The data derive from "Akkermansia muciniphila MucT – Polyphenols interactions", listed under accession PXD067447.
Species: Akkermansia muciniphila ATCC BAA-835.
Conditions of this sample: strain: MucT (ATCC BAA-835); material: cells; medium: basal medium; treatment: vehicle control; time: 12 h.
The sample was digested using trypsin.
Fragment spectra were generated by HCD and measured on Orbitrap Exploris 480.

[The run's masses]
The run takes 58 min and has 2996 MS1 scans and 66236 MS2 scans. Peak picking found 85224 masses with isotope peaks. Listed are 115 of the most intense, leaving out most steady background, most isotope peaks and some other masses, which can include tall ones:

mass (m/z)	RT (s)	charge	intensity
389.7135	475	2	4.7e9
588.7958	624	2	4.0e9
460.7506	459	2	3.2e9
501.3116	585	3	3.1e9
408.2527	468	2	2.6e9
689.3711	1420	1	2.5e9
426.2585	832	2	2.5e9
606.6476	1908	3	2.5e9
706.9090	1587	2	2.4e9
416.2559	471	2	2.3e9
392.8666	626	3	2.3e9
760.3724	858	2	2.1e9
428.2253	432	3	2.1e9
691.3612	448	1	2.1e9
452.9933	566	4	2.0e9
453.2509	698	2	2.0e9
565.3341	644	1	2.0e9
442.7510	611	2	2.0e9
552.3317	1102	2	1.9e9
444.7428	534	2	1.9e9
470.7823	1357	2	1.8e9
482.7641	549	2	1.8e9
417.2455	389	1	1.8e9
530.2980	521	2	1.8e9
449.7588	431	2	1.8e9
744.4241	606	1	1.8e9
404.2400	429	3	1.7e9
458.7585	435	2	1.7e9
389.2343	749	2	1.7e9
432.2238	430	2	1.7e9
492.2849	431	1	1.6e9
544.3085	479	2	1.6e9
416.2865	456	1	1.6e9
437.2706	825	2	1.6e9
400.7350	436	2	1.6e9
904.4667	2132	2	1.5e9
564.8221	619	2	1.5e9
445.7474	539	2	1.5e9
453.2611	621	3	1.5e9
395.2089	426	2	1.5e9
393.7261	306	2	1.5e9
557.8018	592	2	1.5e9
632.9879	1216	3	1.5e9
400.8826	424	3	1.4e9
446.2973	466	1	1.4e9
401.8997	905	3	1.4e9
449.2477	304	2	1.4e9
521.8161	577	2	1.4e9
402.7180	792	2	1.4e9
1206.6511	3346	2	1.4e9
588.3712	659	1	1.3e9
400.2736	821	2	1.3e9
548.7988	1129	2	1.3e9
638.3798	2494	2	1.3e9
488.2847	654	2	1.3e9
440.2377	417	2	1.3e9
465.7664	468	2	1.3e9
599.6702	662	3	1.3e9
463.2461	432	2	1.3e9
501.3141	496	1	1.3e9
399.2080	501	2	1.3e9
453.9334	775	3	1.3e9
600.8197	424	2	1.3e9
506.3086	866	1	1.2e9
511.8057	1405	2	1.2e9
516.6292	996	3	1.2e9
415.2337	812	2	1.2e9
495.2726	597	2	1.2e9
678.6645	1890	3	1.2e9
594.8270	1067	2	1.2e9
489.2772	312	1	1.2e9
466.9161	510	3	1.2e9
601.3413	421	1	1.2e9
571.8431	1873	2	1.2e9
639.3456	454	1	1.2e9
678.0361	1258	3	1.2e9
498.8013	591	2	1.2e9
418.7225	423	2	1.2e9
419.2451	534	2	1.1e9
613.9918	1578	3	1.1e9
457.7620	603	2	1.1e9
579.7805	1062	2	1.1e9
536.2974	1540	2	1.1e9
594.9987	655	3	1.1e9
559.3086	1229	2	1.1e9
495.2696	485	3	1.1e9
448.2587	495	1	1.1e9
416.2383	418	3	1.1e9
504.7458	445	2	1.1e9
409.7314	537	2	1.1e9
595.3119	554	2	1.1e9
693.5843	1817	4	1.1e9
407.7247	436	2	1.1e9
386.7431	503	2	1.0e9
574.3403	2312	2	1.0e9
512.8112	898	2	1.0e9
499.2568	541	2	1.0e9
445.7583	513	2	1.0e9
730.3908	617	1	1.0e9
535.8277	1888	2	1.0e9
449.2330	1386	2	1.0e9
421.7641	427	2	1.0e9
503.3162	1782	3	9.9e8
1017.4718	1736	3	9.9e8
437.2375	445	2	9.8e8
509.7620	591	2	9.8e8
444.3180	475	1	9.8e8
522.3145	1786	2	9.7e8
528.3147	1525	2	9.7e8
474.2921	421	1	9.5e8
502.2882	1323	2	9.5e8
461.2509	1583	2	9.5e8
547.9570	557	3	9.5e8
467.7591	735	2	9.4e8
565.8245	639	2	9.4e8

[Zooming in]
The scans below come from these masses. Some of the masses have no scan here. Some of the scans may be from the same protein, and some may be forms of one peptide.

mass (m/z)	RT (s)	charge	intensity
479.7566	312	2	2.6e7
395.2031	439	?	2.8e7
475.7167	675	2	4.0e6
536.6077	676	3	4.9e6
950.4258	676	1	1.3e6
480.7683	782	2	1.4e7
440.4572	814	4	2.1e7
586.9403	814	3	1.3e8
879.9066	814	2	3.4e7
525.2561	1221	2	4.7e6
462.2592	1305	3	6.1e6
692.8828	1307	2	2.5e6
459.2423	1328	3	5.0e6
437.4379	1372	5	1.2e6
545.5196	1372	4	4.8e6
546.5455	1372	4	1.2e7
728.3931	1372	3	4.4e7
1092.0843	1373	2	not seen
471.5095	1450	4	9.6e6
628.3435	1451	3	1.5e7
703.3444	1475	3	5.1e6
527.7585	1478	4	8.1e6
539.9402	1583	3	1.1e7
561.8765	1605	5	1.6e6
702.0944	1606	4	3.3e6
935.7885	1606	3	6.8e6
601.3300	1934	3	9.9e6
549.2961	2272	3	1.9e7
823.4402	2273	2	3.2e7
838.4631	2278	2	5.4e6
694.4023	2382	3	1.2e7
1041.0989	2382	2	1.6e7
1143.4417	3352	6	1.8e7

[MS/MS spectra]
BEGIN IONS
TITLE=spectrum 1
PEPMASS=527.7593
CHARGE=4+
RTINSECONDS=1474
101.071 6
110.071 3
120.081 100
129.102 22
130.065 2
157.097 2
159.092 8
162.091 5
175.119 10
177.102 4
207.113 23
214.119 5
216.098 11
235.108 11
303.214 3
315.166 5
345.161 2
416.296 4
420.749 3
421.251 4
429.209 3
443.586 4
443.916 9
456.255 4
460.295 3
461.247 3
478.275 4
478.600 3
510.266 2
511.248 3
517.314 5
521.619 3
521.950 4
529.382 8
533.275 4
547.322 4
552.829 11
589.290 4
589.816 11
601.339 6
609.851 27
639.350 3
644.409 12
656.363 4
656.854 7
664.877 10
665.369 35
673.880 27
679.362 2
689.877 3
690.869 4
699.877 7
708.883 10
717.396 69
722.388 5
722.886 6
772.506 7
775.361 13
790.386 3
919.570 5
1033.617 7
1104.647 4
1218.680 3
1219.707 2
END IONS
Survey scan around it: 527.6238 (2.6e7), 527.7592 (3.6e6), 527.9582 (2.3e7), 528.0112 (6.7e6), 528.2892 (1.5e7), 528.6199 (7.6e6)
Best candidate: GVWWCHVTVHKPDSTAER - high
Assignments:
imm(H)	110.071
a2	129.102
b2	157.097
imm(W)	159.092
y1	175.119
b4-H2O	511.248
y15^3+	589.290
y7	775.361
y14^2+	790.386
Probable co-eluting peptide: FSQNANFKDLLKR, 3+, precursor 527.62. Ions: b2 235.108, y2 303.214, y3 416.296, y4 529.382, y5 644.409, y6 772.506, y7 919.570, y8 1033.617, y9 1104.647

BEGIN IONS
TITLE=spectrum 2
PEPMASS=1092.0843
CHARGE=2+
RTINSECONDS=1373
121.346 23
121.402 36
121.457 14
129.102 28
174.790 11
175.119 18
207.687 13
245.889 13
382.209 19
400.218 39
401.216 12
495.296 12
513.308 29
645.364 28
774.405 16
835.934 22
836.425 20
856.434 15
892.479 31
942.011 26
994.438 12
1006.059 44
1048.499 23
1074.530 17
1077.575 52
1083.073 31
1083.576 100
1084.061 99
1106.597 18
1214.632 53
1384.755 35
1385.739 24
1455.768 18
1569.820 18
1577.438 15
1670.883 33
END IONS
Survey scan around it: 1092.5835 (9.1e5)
Best candidate: GDKVITNAGLHGFVEKVNER - very high
Assignments:
y1	175.119
b4-H2O	382.209
b4	400.218
b5-H2O	495.296
b5	513.308
y5	645.364
y6	774.405
y15^2+	835.934
y16^2+	892.479
y17^2+	942.011
y18^2+	1006.059
y9	1077.575
parent-H2O^2+	1083.073
parent-NH3^2+	1083.576
b11	1106.597
y10	1214.632
y12	1384.755
y13	1455.768
y14	1569.820
y15	1670.883

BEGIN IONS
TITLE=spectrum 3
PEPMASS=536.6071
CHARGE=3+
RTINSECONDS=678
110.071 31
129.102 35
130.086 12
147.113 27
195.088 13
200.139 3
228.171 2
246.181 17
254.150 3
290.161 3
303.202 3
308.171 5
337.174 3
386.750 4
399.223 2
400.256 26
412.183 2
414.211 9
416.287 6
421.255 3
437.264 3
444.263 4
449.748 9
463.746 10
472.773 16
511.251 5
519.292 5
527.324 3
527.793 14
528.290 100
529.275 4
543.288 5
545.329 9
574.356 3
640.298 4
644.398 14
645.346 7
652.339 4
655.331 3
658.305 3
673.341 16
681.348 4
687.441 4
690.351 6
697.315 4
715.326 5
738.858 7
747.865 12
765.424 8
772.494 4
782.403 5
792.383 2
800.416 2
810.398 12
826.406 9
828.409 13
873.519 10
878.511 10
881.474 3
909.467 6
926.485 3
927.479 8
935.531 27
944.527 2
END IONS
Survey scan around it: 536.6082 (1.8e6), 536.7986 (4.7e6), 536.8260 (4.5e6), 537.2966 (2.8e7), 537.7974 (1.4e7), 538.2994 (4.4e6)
Best candidate: no peptide assigned
Seems to contain ions of: EGDKVEGIVK, 2+, precursor 537.30. Ions: y1 147.113, y2 246.181, y4 416.287, y5 545.329, y6 644.398, b6 658.305, b7 715.326, y7 772.494, b8 828.409, b9 927.479

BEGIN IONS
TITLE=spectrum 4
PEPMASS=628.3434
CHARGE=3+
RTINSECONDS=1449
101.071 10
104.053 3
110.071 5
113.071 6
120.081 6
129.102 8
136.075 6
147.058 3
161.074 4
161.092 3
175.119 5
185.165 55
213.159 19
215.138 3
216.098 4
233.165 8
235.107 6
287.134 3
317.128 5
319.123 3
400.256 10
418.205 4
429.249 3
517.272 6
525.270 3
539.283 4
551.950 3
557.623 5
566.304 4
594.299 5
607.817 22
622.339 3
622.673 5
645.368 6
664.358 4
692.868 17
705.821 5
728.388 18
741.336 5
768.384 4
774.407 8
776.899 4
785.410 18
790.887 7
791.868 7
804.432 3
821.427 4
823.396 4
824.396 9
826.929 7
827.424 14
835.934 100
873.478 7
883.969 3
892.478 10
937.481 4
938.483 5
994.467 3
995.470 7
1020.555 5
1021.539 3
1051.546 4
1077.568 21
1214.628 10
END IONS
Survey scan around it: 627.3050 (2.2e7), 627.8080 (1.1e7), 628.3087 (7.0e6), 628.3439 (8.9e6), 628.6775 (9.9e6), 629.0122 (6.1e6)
Against scan 2, the neutral mass is about 300.15 Da lighter. Shared peaks include scan 2's y1, y5, y6, y9, y10, y15^2+ and y16^2+. Moved by the same mass: that scan's b5 to 213.159 (b2 here).
Best candidate: VITNAGLHGFVEKVNER - very high
Assignments:
imm(H)	110.071
imm(F)	120.081
y1	175.119
a2	185.165
b2	213.159
int(IT)	215.138
int(TN)	216.098
y2-NH3	287.134
y3	418.205
y4	517.272
y9^2+	539.283
y15^3+	557.623
y10^2+	607.817
parent-H2O^3+	622.339
parent-NH3^3+	622.673
y5	645.368
y11^2+	664.358
y12^2+	692.868
y13^2+	728.388
y6	774.407
y14-NH3^2+	776.899
y14^2+	785.410
y15-H2O^2+	826.929
y15-NH3^2+	827.424
y15^2+	835.934
y7	873.478
y16-NH3^2+	883.969
y16^2+	892.478
y8	1020.555
y9	1077.568
y10	1214.628

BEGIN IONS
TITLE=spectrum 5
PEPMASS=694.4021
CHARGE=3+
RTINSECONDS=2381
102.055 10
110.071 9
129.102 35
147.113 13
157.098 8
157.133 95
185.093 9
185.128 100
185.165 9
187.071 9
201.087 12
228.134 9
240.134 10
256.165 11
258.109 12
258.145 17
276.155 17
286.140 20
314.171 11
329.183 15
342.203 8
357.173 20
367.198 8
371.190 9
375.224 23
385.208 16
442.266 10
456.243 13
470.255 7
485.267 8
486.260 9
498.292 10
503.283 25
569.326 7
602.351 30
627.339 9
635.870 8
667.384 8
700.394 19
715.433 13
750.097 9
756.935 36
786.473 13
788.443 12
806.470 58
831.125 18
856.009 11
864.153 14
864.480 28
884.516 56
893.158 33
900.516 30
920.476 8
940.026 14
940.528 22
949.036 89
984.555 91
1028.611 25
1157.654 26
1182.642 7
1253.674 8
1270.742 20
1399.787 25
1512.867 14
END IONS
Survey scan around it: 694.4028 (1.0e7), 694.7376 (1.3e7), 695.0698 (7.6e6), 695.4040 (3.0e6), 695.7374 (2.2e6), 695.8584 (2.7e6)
Best candidate: IAEGVVIELEKNAIVQVEK - very high
Assignments:
imm(E)	102.055
y1-H2O	129.102
y1	147.113
int(GV)	157.098
a2	157.133
b2	185.128
int(EG)	187.071
int(AE)	201.087
int(VQ)	228.134
int(GVV)	256.165
int(AEG)	258.109
y2-H2O	258.145
y2	276.155
int(EGV)	286.140
b3	314.171
int(VIE)	342.203
b4	371.190
y3	375.224
int(EGVV)	385.208
int(VQVE)	456.243
y4-H2O	485.267
y4-NH3	486.260
y4	503.283
b6	569.326
y5	602.351
y11^2+	635.870
y12^2+	700.394
y6	715.433
y13^2+	756.935
y7	786.473
y14^2+	806.470
y15^2+	856.009
y16^2+	884.516
y8	900.516
y17-H2O^2+	940.026
y17-NH3^2+	940.528
y17^2+	949.036
y18^2+	984.555
y9	1028.611
y10	1157.654
y11	1270.742
y12	1399.787
y13	1512.867

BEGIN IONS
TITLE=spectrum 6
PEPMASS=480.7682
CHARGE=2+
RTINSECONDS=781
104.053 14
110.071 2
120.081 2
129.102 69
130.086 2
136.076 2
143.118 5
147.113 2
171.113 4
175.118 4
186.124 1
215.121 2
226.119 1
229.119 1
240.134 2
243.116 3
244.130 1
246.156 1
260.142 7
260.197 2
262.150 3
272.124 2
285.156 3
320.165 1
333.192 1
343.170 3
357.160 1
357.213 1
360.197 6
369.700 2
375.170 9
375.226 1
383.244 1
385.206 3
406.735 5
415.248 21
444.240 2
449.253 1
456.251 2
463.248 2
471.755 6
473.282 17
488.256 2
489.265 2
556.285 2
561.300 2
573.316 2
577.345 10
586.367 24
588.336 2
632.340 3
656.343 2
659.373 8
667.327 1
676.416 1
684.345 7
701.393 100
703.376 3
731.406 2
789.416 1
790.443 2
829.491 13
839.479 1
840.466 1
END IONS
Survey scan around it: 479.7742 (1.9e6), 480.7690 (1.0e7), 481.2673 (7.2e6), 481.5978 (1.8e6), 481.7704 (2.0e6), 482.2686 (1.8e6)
Best candidate: MKDIINAR - very high
Assignments:
imm(M)	104.053
y1	175.118
int(DI)	229.119
b2-NH3	243.116
int(KD)	244.130
y2	246.156
b2	260.142
y3-NH3	343.170
b3-H2O	357.160
int(KDI)	357.213
y3	360.197
b3	375.170
y7-NH3^2+	406.735
y7^2+	415.248
y4	473.282
b4	488.256
y5	586.367
y6	701.393
y7	829.491

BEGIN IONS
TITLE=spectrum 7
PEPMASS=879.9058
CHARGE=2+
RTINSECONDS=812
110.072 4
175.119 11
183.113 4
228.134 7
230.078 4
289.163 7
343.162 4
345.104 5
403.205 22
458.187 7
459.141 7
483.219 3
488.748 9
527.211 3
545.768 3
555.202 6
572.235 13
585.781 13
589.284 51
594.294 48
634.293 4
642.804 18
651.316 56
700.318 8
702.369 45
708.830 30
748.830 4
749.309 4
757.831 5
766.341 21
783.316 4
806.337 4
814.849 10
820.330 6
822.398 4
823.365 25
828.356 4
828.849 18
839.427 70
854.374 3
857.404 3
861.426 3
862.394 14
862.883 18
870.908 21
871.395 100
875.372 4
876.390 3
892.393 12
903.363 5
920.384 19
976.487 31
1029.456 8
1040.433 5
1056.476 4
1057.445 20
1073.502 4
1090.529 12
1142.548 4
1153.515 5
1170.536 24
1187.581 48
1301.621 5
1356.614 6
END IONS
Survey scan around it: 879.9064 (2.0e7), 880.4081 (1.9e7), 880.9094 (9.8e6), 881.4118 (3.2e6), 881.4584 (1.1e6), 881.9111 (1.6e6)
Best candidate: INDDNPNHHLWNNR - very high
Assignments:
imm(H)	110.072
y1	175.119
b2	228.134
int(ND)	230.078
y2	289.163
b3	343.162
int(NDD)	345.104
y3	403.205
b4	458.187
y7^2+	488.748
y8^2+	545.768
b5-NH3	555.202
b5	572.235
y9-NH3^2+	585.781
y4	589.284
y9^2+	594.294
y10-NH3^2+	642.804
y10^2+	651.316
y11-NH3^2+	700.318
y5	702.369
y11^2+	708.830
y12-NH3^2+	757.831
y12^2+	766.341
y13-NH3^2+	814.849
y6-NH3	822.398
y13^2+	823.365
y6	839.427
parent-H2O^2+	870.908
parent-NH3^2+	871.395
a8	892.393
b8-NH3	903.363
b8	920.384
y7	976.487
a9	1029.456
b9	1057.445
y8-NH3	1073.502
y8	1090.529
b10	1170.536
y9	1187.581
y10	1301.621
b11	1356.614

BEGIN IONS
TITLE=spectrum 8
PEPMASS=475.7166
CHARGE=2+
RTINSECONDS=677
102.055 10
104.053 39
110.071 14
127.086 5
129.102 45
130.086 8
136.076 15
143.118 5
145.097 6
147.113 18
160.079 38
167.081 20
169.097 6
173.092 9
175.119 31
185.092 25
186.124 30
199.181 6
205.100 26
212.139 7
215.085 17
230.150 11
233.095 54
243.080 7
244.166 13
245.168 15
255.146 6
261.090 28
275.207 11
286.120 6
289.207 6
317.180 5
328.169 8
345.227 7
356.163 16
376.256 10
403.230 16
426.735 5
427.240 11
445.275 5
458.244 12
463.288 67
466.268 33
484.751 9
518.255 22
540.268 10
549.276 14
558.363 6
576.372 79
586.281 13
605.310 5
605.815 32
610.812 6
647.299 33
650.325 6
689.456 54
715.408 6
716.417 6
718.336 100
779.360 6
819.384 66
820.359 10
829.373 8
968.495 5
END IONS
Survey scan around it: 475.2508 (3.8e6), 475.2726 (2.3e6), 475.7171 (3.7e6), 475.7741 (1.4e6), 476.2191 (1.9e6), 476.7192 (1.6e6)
Best candidate: MTAEDVER - very high
Assignments:
imm(E)	102.055
imm(M)	104.053
y1	175.119
a2	205.100
b2-H2O	215.085
b2	233.095
b3-H2O	286.120
y3	403.230
y4	518.255
y5	647.299
y6	718.336
y7	819.384
Probable co-eluting peptide: EMILSTKK, 2+, precursor 475.27. Ions: y1 147.113, b2 261.090, y2 275.207, y3 376.256, y4 463.288, y5 576.372, y6 689.456

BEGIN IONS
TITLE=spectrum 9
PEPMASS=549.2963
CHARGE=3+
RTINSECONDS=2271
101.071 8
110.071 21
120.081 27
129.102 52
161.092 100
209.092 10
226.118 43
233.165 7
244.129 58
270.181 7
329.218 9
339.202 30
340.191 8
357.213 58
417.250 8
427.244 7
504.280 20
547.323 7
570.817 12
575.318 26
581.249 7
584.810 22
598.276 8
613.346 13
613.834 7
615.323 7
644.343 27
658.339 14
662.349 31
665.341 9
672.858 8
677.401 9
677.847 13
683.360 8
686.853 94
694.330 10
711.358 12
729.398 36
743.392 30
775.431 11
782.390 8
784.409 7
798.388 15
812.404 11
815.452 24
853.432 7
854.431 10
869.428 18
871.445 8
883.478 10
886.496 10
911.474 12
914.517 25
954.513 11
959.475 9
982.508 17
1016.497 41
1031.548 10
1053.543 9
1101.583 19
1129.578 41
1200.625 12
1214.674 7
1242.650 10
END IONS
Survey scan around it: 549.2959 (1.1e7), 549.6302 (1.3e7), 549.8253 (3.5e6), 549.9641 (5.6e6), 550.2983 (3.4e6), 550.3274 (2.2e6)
Best candidate: DKIFASIQQHFGIAA - very high
Assignments:
imm(Q)	101.071
imm(H)	110.071
imm(F)	120.081
y2	161.092
b2-H2O	226.118
b2	244.129
a3	329.218
b3-H2O	339.202
b3	357.213
b4	504.280
a5	547.323
b5	575.318
b10^2+	584.810
y6	615.323
b6-H2O	644.343
b11^2+	658.339
b6	662.349
b12-H2O^2+	677.847
b12^2+	686.853
b7	775.431
y8	871.445
b9	1031.548
y10-H2O	1053.543

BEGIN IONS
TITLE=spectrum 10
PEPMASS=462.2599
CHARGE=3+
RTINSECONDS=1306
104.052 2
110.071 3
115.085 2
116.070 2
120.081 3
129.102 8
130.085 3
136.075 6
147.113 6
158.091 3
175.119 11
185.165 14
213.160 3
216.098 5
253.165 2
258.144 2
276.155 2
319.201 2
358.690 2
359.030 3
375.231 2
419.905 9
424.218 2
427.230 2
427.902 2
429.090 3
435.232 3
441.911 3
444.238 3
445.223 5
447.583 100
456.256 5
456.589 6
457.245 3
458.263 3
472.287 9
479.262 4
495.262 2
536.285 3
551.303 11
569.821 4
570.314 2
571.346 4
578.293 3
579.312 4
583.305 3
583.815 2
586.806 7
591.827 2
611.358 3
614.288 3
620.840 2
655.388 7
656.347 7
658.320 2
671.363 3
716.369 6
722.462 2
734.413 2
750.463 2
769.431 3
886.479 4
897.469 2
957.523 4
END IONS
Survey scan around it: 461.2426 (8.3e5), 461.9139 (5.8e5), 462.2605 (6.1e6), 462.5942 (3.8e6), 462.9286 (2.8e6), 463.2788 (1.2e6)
Against scan 4, the neutral mass is about 498.25 Da lighter. Shared peaks include that scan's b2. Moved by the same mass, divided by the ion's charge: that scan's y5 to 147.113 (y1 here), y6 to 276.155 (y2 here), y9 to 579.312 (y5 here), y10 to 716.369 (y6 here), y10^2+ to 358.690 (y6^2+ here).
Best candidate: VITNAGLHGFVEK - very high
Assignments:
imm(H)	110.071
imm(F)	120.081
y1-H2O	129.102
y1-NH3	130.085
y1	147.113
a2	185.165
b2	213.160
y2-H2O	258.144
y2	276.155
y6^2+	358.690
y8-NH3^2+	435.232
parent-H2O^3+	456.256
parent-NH3^3+	456.589
y9^2+	479.262
y10^2+	536.285
y11-NH3^2+	578.293
y5	579.312
y11^2+	586.806
y6	716.369
y8	886.479
y9	957.523

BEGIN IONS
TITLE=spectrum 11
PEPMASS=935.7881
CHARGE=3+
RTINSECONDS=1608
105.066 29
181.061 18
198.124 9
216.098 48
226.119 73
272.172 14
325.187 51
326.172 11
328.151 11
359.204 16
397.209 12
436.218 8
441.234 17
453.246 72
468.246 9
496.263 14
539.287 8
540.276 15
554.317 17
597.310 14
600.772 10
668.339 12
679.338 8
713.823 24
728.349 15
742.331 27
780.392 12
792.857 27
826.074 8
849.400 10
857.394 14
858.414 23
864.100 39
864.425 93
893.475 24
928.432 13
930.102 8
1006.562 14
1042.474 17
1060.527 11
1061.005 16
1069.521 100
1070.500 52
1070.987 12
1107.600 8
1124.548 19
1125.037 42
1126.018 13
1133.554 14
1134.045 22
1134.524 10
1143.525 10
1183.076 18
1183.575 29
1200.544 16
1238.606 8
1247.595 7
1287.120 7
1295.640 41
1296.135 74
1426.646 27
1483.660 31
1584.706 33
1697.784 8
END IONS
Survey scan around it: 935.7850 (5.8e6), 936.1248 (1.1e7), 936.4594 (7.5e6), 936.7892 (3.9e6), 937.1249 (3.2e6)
Best candidate: SQPQVQPETLITGPEGTNAEMTHSRP - very high
Assignments:
int(QP-CO)	198.124
b2	216.098
int(QP)	226.119
y2	272.172
int(PQV)	325.187
int(PET)	328.151
y3	359.204
int(PETL)	441.234
int(QPQV)	453.246
y4	496.263
b5	540.276
int(PETLI)	554.317
y5	597.310
y11^2+	600.772
b6	668.339
int(PQVQPE)	679.338
y13^2+	713.823
y6	728.349
y14^2+	742.331
y15^2+	792.857
y16^2+	849.400
y7	857.394
y8	928.432
y9	1042.474
y20-NH3^2+	1061.005
y20^2+	1069.521
y21-NH3^2+	1125.037
y10	1143.525
y22^2+	1183.076
y22^2+ isotope	1183.575
y11	1200.544
y24-NH3^2+	1287.120
y24^2+	1295.640
y24^2+ isotope	1296.135
y13	1426.646
y14	1483.660
y15	1584.706
y16	1697.784

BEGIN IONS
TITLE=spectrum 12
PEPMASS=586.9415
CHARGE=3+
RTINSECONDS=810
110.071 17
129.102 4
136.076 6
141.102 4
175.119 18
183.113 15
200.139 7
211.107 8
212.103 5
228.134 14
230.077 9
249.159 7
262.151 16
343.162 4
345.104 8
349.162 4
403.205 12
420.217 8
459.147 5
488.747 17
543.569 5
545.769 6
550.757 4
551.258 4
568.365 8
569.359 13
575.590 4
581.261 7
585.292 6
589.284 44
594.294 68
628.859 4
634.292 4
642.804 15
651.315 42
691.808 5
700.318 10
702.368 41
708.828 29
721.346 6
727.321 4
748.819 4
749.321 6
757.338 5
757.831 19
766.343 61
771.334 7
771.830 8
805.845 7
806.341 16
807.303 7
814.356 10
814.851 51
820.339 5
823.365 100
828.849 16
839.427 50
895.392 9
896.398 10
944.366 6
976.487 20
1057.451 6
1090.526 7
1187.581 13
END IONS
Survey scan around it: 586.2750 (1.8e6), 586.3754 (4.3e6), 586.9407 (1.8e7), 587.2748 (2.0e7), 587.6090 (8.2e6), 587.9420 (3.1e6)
Same neutral mass as scan 7, at another charge and at about the same time. Recurring here: that scan's y8, y8^2+, y9, y9^2+, y10^2+, y11^2+, y12^2+ and y13^2+.
Best candidate: INDDNPNHHLWNNR - very high
Assignments:
imm(H)	110.071
y1	175.119
a2	200.139
b2-NH3	211.107
int(NP)	212.103
b2	228.134
int(ND)	230.077
b3	343.162
int(NDD)	345.104
int(PNH)	349.162
y3	403.205
y6^2+	420.217
int(NDDN)	459.147
y7^2+	488.747
y8^2+	545.769
parent-NH3^3+	581.261
y4	589.284
y9^2+	594.294
y10-NH3^2+	642.804
y10^2+	651.315
y11-NH3^2+	700.318
y5	702.368
y11^2+	708.828
b12-NH3^2+	727.321
y12-H2O^2+	757.338
y12-NH3^2+	757.831
y12^2+	766.343
y13-H2O^2+	814.356
y13-NH3^2+	814.851
y13^2+	823.365
y6	839.427
y7	976.487
b9	1057.451
y8	1090.526
y9	1187.581

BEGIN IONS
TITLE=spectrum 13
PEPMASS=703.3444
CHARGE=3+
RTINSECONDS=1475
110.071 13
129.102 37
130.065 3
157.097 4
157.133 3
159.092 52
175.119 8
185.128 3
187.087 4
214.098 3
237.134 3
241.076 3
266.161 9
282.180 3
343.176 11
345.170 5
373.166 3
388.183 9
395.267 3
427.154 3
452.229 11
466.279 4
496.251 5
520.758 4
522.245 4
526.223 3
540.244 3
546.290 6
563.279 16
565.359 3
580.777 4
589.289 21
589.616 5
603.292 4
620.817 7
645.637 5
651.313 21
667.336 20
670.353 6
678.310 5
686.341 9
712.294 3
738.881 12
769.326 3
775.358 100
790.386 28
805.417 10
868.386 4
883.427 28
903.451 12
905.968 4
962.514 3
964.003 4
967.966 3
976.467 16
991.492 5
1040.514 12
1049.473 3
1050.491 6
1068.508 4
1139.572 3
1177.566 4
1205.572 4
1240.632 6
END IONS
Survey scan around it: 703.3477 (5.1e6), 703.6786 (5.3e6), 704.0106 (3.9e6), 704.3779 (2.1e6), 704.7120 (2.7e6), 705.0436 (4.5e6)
Same neutral mass as scan 1, at another charge and at about the same time. Shared peaks include scan 1's b2, y1, y7, y14^2+ and y15^3+.
Best candidate: GVWWCHVTVHKPDSTAER - very high
Assignments:
imm(H)	110.071
a2	129.102
b2	157.097
imm(W)	159.092
y1	175.119
int(HV)	237.134
int(CH)	241.076
int(HK)	266.161
b3	343.176
int(WW-CO)	345.170
int(WW)	373.166
y7^2+	388.183
int(WCH)	427.154
y8^2+	452.229
int(TVHK)	466.279
y9^2+	520.758
int(WCHV)	526.223
y5	563.279
y15^3+	589.289
b10^2+	603.292
y11^2+	620.817
y16^3+	651.313
b11^2+	667.336
y12^2+	670.353
y6	678.310
y13^2+	738.881
b6	769.326
y7	775.358
y14^2+	790.386
b7	868.386
y15^2+	883.427
y8	903.451
y16^2+	976.467
y9	1040.514
b9-H2O	1050.491
b9	1068.508
y10	1139.572
a10	1177.566
b10	1205.572
y11	1240.632

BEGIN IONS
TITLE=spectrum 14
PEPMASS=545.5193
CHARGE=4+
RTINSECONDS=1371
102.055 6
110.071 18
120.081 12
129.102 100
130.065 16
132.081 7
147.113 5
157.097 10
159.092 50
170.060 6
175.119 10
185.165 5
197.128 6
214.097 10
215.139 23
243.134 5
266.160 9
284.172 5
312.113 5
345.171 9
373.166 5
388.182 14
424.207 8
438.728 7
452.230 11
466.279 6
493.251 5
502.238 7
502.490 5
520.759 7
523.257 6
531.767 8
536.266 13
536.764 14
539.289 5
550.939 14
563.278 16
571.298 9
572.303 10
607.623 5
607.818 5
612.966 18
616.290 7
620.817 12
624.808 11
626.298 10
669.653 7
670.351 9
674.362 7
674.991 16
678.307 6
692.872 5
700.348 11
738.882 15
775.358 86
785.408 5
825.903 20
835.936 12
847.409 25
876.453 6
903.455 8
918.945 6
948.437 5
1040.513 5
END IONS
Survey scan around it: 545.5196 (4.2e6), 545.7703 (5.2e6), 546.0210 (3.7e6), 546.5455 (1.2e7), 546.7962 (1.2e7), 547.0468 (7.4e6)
Against scan 13, the neutral mass is about 71.04 Da heavier. Recurring here: that scan's y7^2+, y8, y8^2+, y9, y9^2+, y11^2+, y12^2+ and y13^2+. Shifted by that mass, divided by the ion's charge: that scan's y14^2+ to 825.903, y15^2+ to 918.945, y15^3+ to 612.966, y16^3+ to 674.991.
Best candidate: GVWWC[+71.0371]HVTVHKPDSTAER - high
Assignments:
imm(E)	102.055
imm(H)	110.071
a2	129.102
b2	157.097
imm(W)	159.092
y1	175.119
int(HK)	266.160
int(C[+71.0371]H)	312.113
int(WW-CO)	345.171
int(WW)	373.166
y7^2+	388.182
y8^2+	452.230
int(TVHK)	466.279
y9^2+	520.759
y14^3+	550.939
y5	563.278
y15^3+	612.966
y11^2+	620.817
y12^2+	670.351
y16^3+	674.991
y6	678.307
y13^2+	738.882
y7	775.358
y14^2+	825.903
y8	903.455
y15^2+	918.945
y9	1040.513

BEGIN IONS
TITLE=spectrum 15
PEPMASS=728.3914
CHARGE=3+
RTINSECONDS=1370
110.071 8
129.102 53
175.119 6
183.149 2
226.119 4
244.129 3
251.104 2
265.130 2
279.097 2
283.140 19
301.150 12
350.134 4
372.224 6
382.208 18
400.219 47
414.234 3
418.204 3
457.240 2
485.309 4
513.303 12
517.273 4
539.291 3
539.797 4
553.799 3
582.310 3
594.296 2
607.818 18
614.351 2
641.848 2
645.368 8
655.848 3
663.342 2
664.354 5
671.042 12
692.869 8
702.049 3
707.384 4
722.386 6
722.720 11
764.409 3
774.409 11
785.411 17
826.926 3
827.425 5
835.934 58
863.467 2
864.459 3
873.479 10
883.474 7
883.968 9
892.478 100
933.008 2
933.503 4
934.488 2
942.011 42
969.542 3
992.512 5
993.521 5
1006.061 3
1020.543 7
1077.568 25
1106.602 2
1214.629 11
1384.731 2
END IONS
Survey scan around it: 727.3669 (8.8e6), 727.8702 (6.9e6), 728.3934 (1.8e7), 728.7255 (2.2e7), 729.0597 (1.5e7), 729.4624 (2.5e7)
Same neutral mass as scan 2, at another charge and at about the same time. The peaks in common include that scan's y6, y9, y10, y12, y15^2+, y16^2+, y17^2+ and y18^2+.
Best candidate: GDKVITNAGLHGFVEKVNER - very high
Assignments:
imm(H)	110.071
y1	175.119
int(DK)	244.129
b3-H2O	283.140
b3	301.150
a4	372.224
b4-H2O	382.208
b4	400.219
y3	418.204
a5	485.309
b5	513.303
y4	517.273
y9^2+	539.291
y9^2+ isotope	539.797
b11^2+	553.799
b12^2+	582.310
y10^2+	607.818
b6	614.351
y5	645.368
b13^2+	655.848
y11^2+	664.354
y18^3+	671.042
y12^2+	692.869
parent-H2O^3+	722.386
parent-NH3^3+	722.720
y6	774.409
y14^2+	785.411
y15-H2O^2+	826.926
y15-NH3^2+	827.425
y15^2+	835.934
y7	873.479
y16-NH3^2+	883.968
y16^2+	892.478
y17-H2O^2+	933.008
y17-NH3^2+	933.503
y17^2+	942.011
b10	969.542
y18^2+	1006.061
y8	1020.543
y9	1077.568
b11	1106.602
y10	1214.629
y12	1384.731

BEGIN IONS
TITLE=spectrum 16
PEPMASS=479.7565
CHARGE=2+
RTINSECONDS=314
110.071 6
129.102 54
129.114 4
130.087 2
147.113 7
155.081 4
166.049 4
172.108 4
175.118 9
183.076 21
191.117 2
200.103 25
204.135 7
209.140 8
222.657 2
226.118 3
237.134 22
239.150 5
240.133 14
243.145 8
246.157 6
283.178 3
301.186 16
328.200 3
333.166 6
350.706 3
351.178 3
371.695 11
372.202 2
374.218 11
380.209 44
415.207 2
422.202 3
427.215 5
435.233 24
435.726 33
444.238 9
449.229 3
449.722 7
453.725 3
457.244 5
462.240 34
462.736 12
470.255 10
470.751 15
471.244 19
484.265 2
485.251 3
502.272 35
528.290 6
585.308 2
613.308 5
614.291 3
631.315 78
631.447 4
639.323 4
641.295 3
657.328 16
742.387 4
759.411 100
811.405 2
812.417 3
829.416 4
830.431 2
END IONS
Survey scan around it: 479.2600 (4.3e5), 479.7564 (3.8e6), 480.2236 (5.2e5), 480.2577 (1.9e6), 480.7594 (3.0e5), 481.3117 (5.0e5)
Best candidate: AQKEQQAR - very high
Assignments:
imm(R)	129.114
a2	172.108
y1	175.118
b2-NH3	183.076
b2	200.103
y2	246.157
b3	328.200
y6-NH3^2+	371.695
y3	374.218
y6^2+	380.209
y7-H2O^2+	435.233
y7-NH3^2+	435.726
y7^2+	444.238
b4	457.244
parent-H2O^2+	470.751
parent-NH3^2+	471.244
y4-H2O	484.265
y4-NH3	485.251
y4	502.272
b5	585.308
y5-H2O	613.308
y5-NH3	614.291
y5	631.315
y6-NH3	742.387
y6	759.411

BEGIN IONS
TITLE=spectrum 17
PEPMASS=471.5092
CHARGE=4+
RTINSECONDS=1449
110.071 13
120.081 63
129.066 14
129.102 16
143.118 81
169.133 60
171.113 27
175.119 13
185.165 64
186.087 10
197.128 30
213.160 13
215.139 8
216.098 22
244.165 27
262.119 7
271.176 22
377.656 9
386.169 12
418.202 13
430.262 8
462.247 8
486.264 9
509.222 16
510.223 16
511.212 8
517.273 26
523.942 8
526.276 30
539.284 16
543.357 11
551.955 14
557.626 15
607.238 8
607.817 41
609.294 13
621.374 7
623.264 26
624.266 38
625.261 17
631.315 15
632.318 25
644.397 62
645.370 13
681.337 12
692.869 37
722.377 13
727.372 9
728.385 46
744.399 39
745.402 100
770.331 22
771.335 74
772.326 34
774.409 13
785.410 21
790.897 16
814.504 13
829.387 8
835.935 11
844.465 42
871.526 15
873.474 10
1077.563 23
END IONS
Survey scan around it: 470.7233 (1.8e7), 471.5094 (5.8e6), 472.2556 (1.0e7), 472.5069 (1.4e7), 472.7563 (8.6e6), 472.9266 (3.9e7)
The same neutral mass as scan 4, at another charge and at about the same time. Shared peaks include that scan's y9, y9^2+, y10^2+, y12^2+, y13^2+, y14^2+, y15^2+ and y15^3+.
Best candidate: VITNAGLHGFVEKVNER - very high
Assignments:
imm(H)	110.071
imm(F)	120.081
y1	175.119
a2	185.165
b2	213.160
y3	418.202
y12^3+	462.247
y4	517.273
y14^3+	523.942
y9^2+	539.284
y15^3+	557.626
y10^2+	607.817
y5	645.370
y12^2+	692.869
y13^2+	728.385
y6	774.409
y14^2+	785.410
y15^2+	835.935
y7	873.474
y9	1077.563

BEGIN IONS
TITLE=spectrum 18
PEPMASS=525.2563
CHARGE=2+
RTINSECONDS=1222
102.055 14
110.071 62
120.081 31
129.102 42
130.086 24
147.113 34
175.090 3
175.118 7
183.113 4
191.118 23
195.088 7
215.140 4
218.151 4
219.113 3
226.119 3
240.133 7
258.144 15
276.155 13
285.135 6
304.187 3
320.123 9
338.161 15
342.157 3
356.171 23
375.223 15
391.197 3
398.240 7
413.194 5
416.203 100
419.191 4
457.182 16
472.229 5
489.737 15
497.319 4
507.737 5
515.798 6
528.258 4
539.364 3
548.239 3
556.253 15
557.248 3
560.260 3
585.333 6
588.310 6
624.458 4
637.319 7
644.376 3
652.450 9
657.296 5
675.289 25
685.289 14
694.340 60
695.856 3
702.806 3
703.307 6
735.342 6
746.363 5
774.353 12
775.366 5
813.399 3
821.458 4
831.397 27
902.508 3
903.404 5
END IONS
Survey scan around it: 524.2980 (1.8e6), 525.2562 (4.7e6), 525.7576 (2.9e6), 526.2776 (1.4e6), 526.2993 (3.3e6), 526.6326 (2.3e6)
Best candidate: AFHGFDVEK - very high
Assignments:
imm(E)	102.055
imm(H)	110.071
imm(F)	120.081
y1-H2O	129.102
y1-NH3	130.086
y1	147.113
a2	191.118
int(HG)	195.088
b2	219.113
y2-H2O	258.144
y2	276.155
int(FH)	285.135
int(GFD)	320.123
b3-H2O	338.161
int(FHG)	342.157
b3	356.171
y3	375.223
b4	413.194
y7^2+	416.203
int(GFDV)	419.191
int(HGFD)	457.182
y8^2+	489.737
b5	560.260
y5	637.319
b6	675.289
y6	694.340
a7	746.363
b7	774.353
y7	831.397
b8	903.404

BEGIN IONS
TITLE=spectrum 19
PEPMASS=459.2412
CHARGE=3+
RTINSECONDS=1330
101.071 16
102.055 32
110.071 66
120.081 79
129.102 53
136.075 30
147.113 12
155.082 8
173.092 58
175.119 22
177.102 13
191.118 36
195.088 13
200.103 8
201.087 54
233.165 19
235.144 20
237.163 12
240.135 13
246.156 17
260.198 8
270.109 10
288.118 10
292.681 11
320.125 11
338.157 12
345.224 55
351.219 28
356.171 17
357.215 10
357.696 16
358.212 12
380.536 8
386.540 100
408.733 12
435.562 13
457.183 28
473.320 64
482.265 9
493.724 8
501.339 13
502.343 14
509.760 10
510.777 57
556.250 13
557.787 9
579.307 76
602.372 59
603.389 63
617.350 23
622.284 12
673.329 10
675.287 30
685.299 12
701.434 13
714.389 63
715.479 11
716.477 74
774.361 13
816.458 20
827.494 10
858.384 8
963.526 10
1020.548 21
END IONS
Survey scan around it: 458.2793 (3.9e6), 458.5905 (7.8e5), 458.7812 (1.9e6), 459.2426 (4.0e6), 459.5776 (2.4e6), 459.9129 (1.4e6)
Compared with scan 18, the neutral mass is about 326.20 Da heavier. The peaks in common include scan 18's b3, b6 and b7. Shifted by that mass, divided by the ion's charge: scan 18's y1 to 473.320 (y4 here), y3 to 701.434 (y6 here), y5 to 963.526 (y8 here), y6 to 1020.548 (y9 here), y7^2+ to 579.307 (y10^2+ here).
Best candidate: AFHGFDVEKVAR - very high
Assignments:
imm(E)	102.055
imm(H)	110.071
imm(F)	120.081
y1	175.119
a2	191.118
int(HG)	195.088
y4^2+	237.163
y2	246.156
y5-H2O^2+	292.681
int(GFD)	320.125
y3	345.224
y6^2+	351.219
b3	356.171
int(VEK)	357.215
y10^3+	386.540
y7^2+	408.733
y11^3+	435.562
int(HGFD)	457.183
y4	473.320
y8^2+	482.265
y9^2+	510.777
y10^2+	579.307
b6	675.287
y6	701.434
b7	774.361
y7	816.458
y8	963.526
y9	1020.548

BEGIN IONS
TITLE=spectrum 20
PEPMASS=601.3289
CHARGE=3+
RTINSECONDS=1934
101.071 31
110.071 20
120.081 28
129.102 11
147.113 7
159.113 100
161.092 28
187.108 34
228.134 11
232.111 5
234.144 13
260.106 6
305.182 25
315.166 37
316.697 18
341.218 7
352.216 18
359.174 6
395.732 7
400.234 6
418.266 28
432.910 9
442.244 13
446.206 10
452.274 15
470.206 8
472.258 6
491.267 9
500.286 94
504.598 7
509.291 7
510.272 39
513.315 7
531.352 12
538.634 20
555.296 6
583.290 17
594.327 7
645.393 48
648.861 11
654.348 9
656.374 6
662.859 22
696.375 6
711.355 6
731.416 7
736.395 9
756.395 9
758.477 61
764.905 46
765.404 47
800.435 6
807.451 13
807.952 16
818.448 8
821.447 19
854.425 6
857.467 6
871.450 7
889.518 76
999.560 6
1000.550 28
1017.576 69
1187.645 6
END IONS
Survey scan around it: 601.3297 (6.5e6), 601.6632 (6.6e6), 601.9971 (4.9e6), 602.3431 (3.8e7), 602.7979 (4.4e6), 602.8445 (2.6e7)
Relative to scan 9, the neutral mass is about 156.10 Da heavier. Shared peaks include scan 9's y2 and y8. Shifted by that mass: scan 9's b2 to 400.234 (b3 here), b3 to 513.315 (b4 here), b5 to 731.416 (b6 here), b6 to 818.448 (b7 here), b9 to 1187.645 (b10 here).
Best candidate: RDKIFASIQQHFGIAA - very high
Assignments:
imm(Q)	101.071
imm(H)	110.071
imm(F)	120.081
y2	161.092
b3	400.234
b4	513.315
b10^2+	594.327
b11-NH3^2+	654.348
b11^2+	662.859
b6	731.416
b12^2+	736.395
b13-NH3^2+	756.395
b13^2+	764.905
b13^2+ isotope	765.404
b7-H2O	800.435
b7	818.448
b14^2+	821.447
y8-NH3	854.425
y8	871.450
b10	1187.645

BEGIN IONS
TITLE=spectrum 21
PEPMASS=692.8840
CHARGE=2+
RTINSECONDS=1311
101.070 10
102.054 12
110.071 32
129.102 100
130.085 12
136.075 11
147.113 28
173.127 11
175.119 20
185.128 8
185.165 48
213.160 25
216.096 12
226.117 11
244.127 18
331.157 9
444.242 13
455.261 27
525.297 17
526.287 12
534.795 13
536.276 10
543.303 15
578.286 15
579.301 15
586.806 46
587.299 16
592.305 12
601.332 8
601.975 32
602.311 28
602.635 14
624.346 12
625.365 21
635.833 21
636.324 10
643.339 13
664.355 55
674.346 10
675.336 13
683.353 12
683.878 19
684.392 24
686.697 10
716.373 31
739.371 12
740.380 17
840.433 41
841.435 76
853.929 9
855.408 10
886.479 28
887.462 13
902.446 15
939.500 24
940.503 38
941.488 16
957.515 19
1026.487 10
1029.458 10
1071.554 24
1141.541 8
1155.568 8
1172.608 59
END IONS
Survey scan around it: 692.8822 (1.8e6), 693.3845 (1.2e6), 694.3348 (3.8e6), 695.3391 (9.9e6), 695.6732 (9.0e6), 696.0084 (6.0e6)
The same neutral mass as scan 10, in a different charge state and at about the same time. Recurring here: that scan's b2, y1, y6, y8, y9, y10^2+ and y11^2+.
Best candidate: VITNAGLHGFVEK - very high
Assignments:
imm(E)	102.054
imm(H)	110.071
y1-H2O	129.102
y1-NH3	130.085
y1	147.113
a2	185.165
b2	213.160
y10^2+	536.276
y11-NH3^2+	578.286
y11^2+	586.806
parent-H2O^2+	683.878
y6	716.373
y8	886.479
y9-H2O	939.500
y9	957.515
y10	1071.554
y11-NH3	1155.568
y11	1172.608

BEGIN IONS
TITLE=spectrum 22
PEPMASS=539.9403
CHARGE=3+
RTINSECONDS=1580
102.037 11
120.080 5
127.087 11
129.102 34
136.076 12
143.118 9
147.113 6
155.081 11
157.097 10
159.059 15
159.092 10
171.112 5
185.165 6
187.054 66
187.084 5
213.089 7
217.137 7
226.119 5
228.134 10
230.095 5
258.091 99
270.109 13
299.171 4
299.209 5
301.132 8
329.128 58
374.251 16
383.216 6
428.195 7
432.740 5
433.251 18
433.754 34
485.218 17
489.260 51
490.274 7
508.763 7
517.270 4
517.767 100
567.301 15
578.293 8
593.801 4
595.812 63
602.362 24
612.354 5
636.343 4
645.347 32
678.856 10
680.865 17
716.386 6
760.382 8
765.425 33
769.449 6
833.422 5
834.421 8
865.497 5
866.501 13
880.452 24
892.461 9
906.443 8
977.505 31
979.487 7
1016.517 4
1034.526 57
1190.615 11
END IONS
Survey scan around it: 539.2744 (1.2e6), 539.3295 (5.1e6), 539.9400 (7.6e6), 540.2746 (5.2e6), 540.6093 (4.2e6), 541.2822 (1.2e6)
Best candidate: unidentified

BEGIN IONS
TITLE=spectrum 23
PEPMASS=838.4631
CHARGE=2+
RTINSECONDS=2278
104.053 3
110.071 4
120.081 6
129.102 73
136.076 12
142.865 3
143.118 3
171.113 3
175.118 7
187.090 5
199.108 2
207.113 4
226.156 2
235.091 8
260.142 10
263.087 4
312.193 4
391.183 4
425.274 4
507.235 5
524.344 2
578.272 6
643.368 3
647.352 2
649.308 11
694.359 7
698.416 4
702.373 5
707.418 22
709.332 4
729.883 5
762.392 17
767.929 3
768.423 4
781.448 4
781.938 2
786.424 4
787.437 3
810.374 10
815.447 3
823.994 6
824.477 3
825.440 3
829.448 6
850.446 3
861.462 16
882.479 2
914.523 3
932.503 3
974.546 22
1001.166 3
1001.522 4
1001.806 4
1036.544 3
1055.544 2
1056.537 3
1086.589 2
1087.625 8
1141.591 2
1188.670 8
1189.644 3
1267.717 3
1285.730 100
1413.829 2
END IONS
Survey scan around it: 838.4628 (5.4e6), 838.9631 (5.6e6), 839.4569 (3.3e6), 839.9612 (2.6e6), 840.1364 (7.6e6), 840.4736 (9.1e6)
Best candidate: not identified

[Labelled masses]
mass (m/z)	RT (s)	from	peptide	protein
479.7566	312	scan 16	AQKEQQAR	Sec translocon accessory complex subunit YajC (B2UMR1)
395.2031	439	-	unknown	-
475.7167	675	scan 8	MTAEDVER	DNA-3-methyladenine glycosylase I (B2UP31)
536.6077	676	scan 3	unknown	-
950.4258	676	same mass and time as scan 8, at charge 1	MTAEDVER	DNA-3-methyladenine glycosylase I (B2UP31)
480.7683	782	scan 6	MKDIINAR	DNA-3-methyladenine glycosylase I (B2UP31)
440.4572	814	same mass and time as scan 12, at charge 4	INDDNPNHHLWNNR	Uncharacterized protein (B2URC8)
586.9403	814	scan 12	INDDNPNHHLWNNR	Uncharacterized protein (B2URC8)
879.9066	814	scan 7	INDDNPNHHLWNNR	Uncharacterized protein (B2URC8)
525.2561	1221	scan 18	AFHGFDVEK	DNA-3-methyladenine glycosylase I (B2UP31)
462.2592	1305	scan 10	VITNAGLHGFVEK	Sec translocon accessory complex subunit YajC (B2UMR1)
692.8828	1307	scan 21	VITNAGLHGFVEK	Sec translocon accessory complex subunit YajC (B2UMR1)
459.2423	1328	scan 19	AFHGFDVEKVAR	DNA-3-methyladenine glycosylase I (B2UP31)
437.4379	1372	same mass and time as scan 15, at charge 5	GDKVITNAGLHGFVEKVNER	Sec translocon accessory complex subunit YajC (B2UMR1)
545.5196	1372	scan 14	GVWWC[+71.0371]HVTVHKPDSTAER	Uncharacterized protein (B2URC8)
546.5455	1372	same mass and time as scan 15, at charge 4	GDKVITNAGLHGFVEKVNER	Sec translocon accessory complex subunit YajC (B2UMR1)
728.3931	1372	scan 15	GDKVITNAGLHGFVEKVNER	Sec translocon accessory complex subunit YajC (B2UMR1)
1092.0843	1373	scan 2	GDKVITNAGLHGFVEKVNER	Sec translocon accessory complex subunit YajC (B2UMR1)
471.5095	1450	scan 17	VITNAGLHGFVEKVNER	Sec translocon accessory complex subunit YajC (B2UMR1)
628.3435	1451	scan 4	VITNAGLHGFVEKVNER	Sec translocon accessory complex subunit YajC (B2UMR1)
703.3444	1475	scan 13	GVWWCHVTVHKPDSTAER	Uncharacterized protein (B2URC8)
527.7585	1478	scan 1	GVWWCHVTVHKPDSTAER	Uncharacterized protein (B2URC8)
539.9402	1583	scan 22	unknown	-
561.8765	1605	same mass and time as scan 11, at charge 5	SQPQVQPETLITGPEGTNAEMTHSRP	DNA-3-methyladenine glycosylase I (B2UP31)
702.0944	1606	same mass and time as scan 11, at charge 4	SQPQVQPETLITGPEGTNAEMTHSRP	DNA-3-methyladenine glycosylase I (B2UP31)
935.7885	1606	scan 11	SQPQVQPETLITGPEGTNAEMTHSRP	DNA-3-methyladenine glycosylase I (B2UP31)
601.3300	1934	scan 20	RDKIFASIQQHFGIAA	Uncharacterized protein (B2URC8)
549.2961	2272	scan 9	DKIFASIQQHFGIAA	Uncharacterized protein (B2URC8)
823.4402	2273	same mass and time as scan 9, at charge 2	DKIFASIQQHFGIAA	Uncharacterized protein (B2URC8)
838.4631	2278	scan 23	unknown	-
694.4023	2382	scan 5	IAEGVVIELEKNAIVQVEK	Sec translocon accessory complex subunit YajC (B2UMR1)
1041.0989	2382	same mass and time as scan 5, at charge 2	IAEGVVIELEKNAIVQVEK	Sec translocon accessory complex subunit YajC (B2UMR1)
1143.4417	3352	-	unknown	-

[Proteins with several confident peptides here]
- Scans 1, 7, 9, 12, 13, 14 and 20: 4 peptides of Uncharacterized protein (Amuc_1188, B2URC8). These scans cover residues 11-42 and 59-74 of its 74 residues.
- Scans 2, 4, 5, 10, 15, 16, 17 and 21: 5 peptides of Sec translocon accessory complex subunit YajC (Amuc_0275, B2UMR1). These scans cover residues 53-60, 67-86 and 92-110 of its 110 residues.
- Scans 6, 8, 11, 18 and 19: 5 peptides of DNA-3-methyladenine glycosylase I (Amuc_1991, B2UP31). These scans cover residues 1-8, 64-83 and 195-220 of its 220 residues.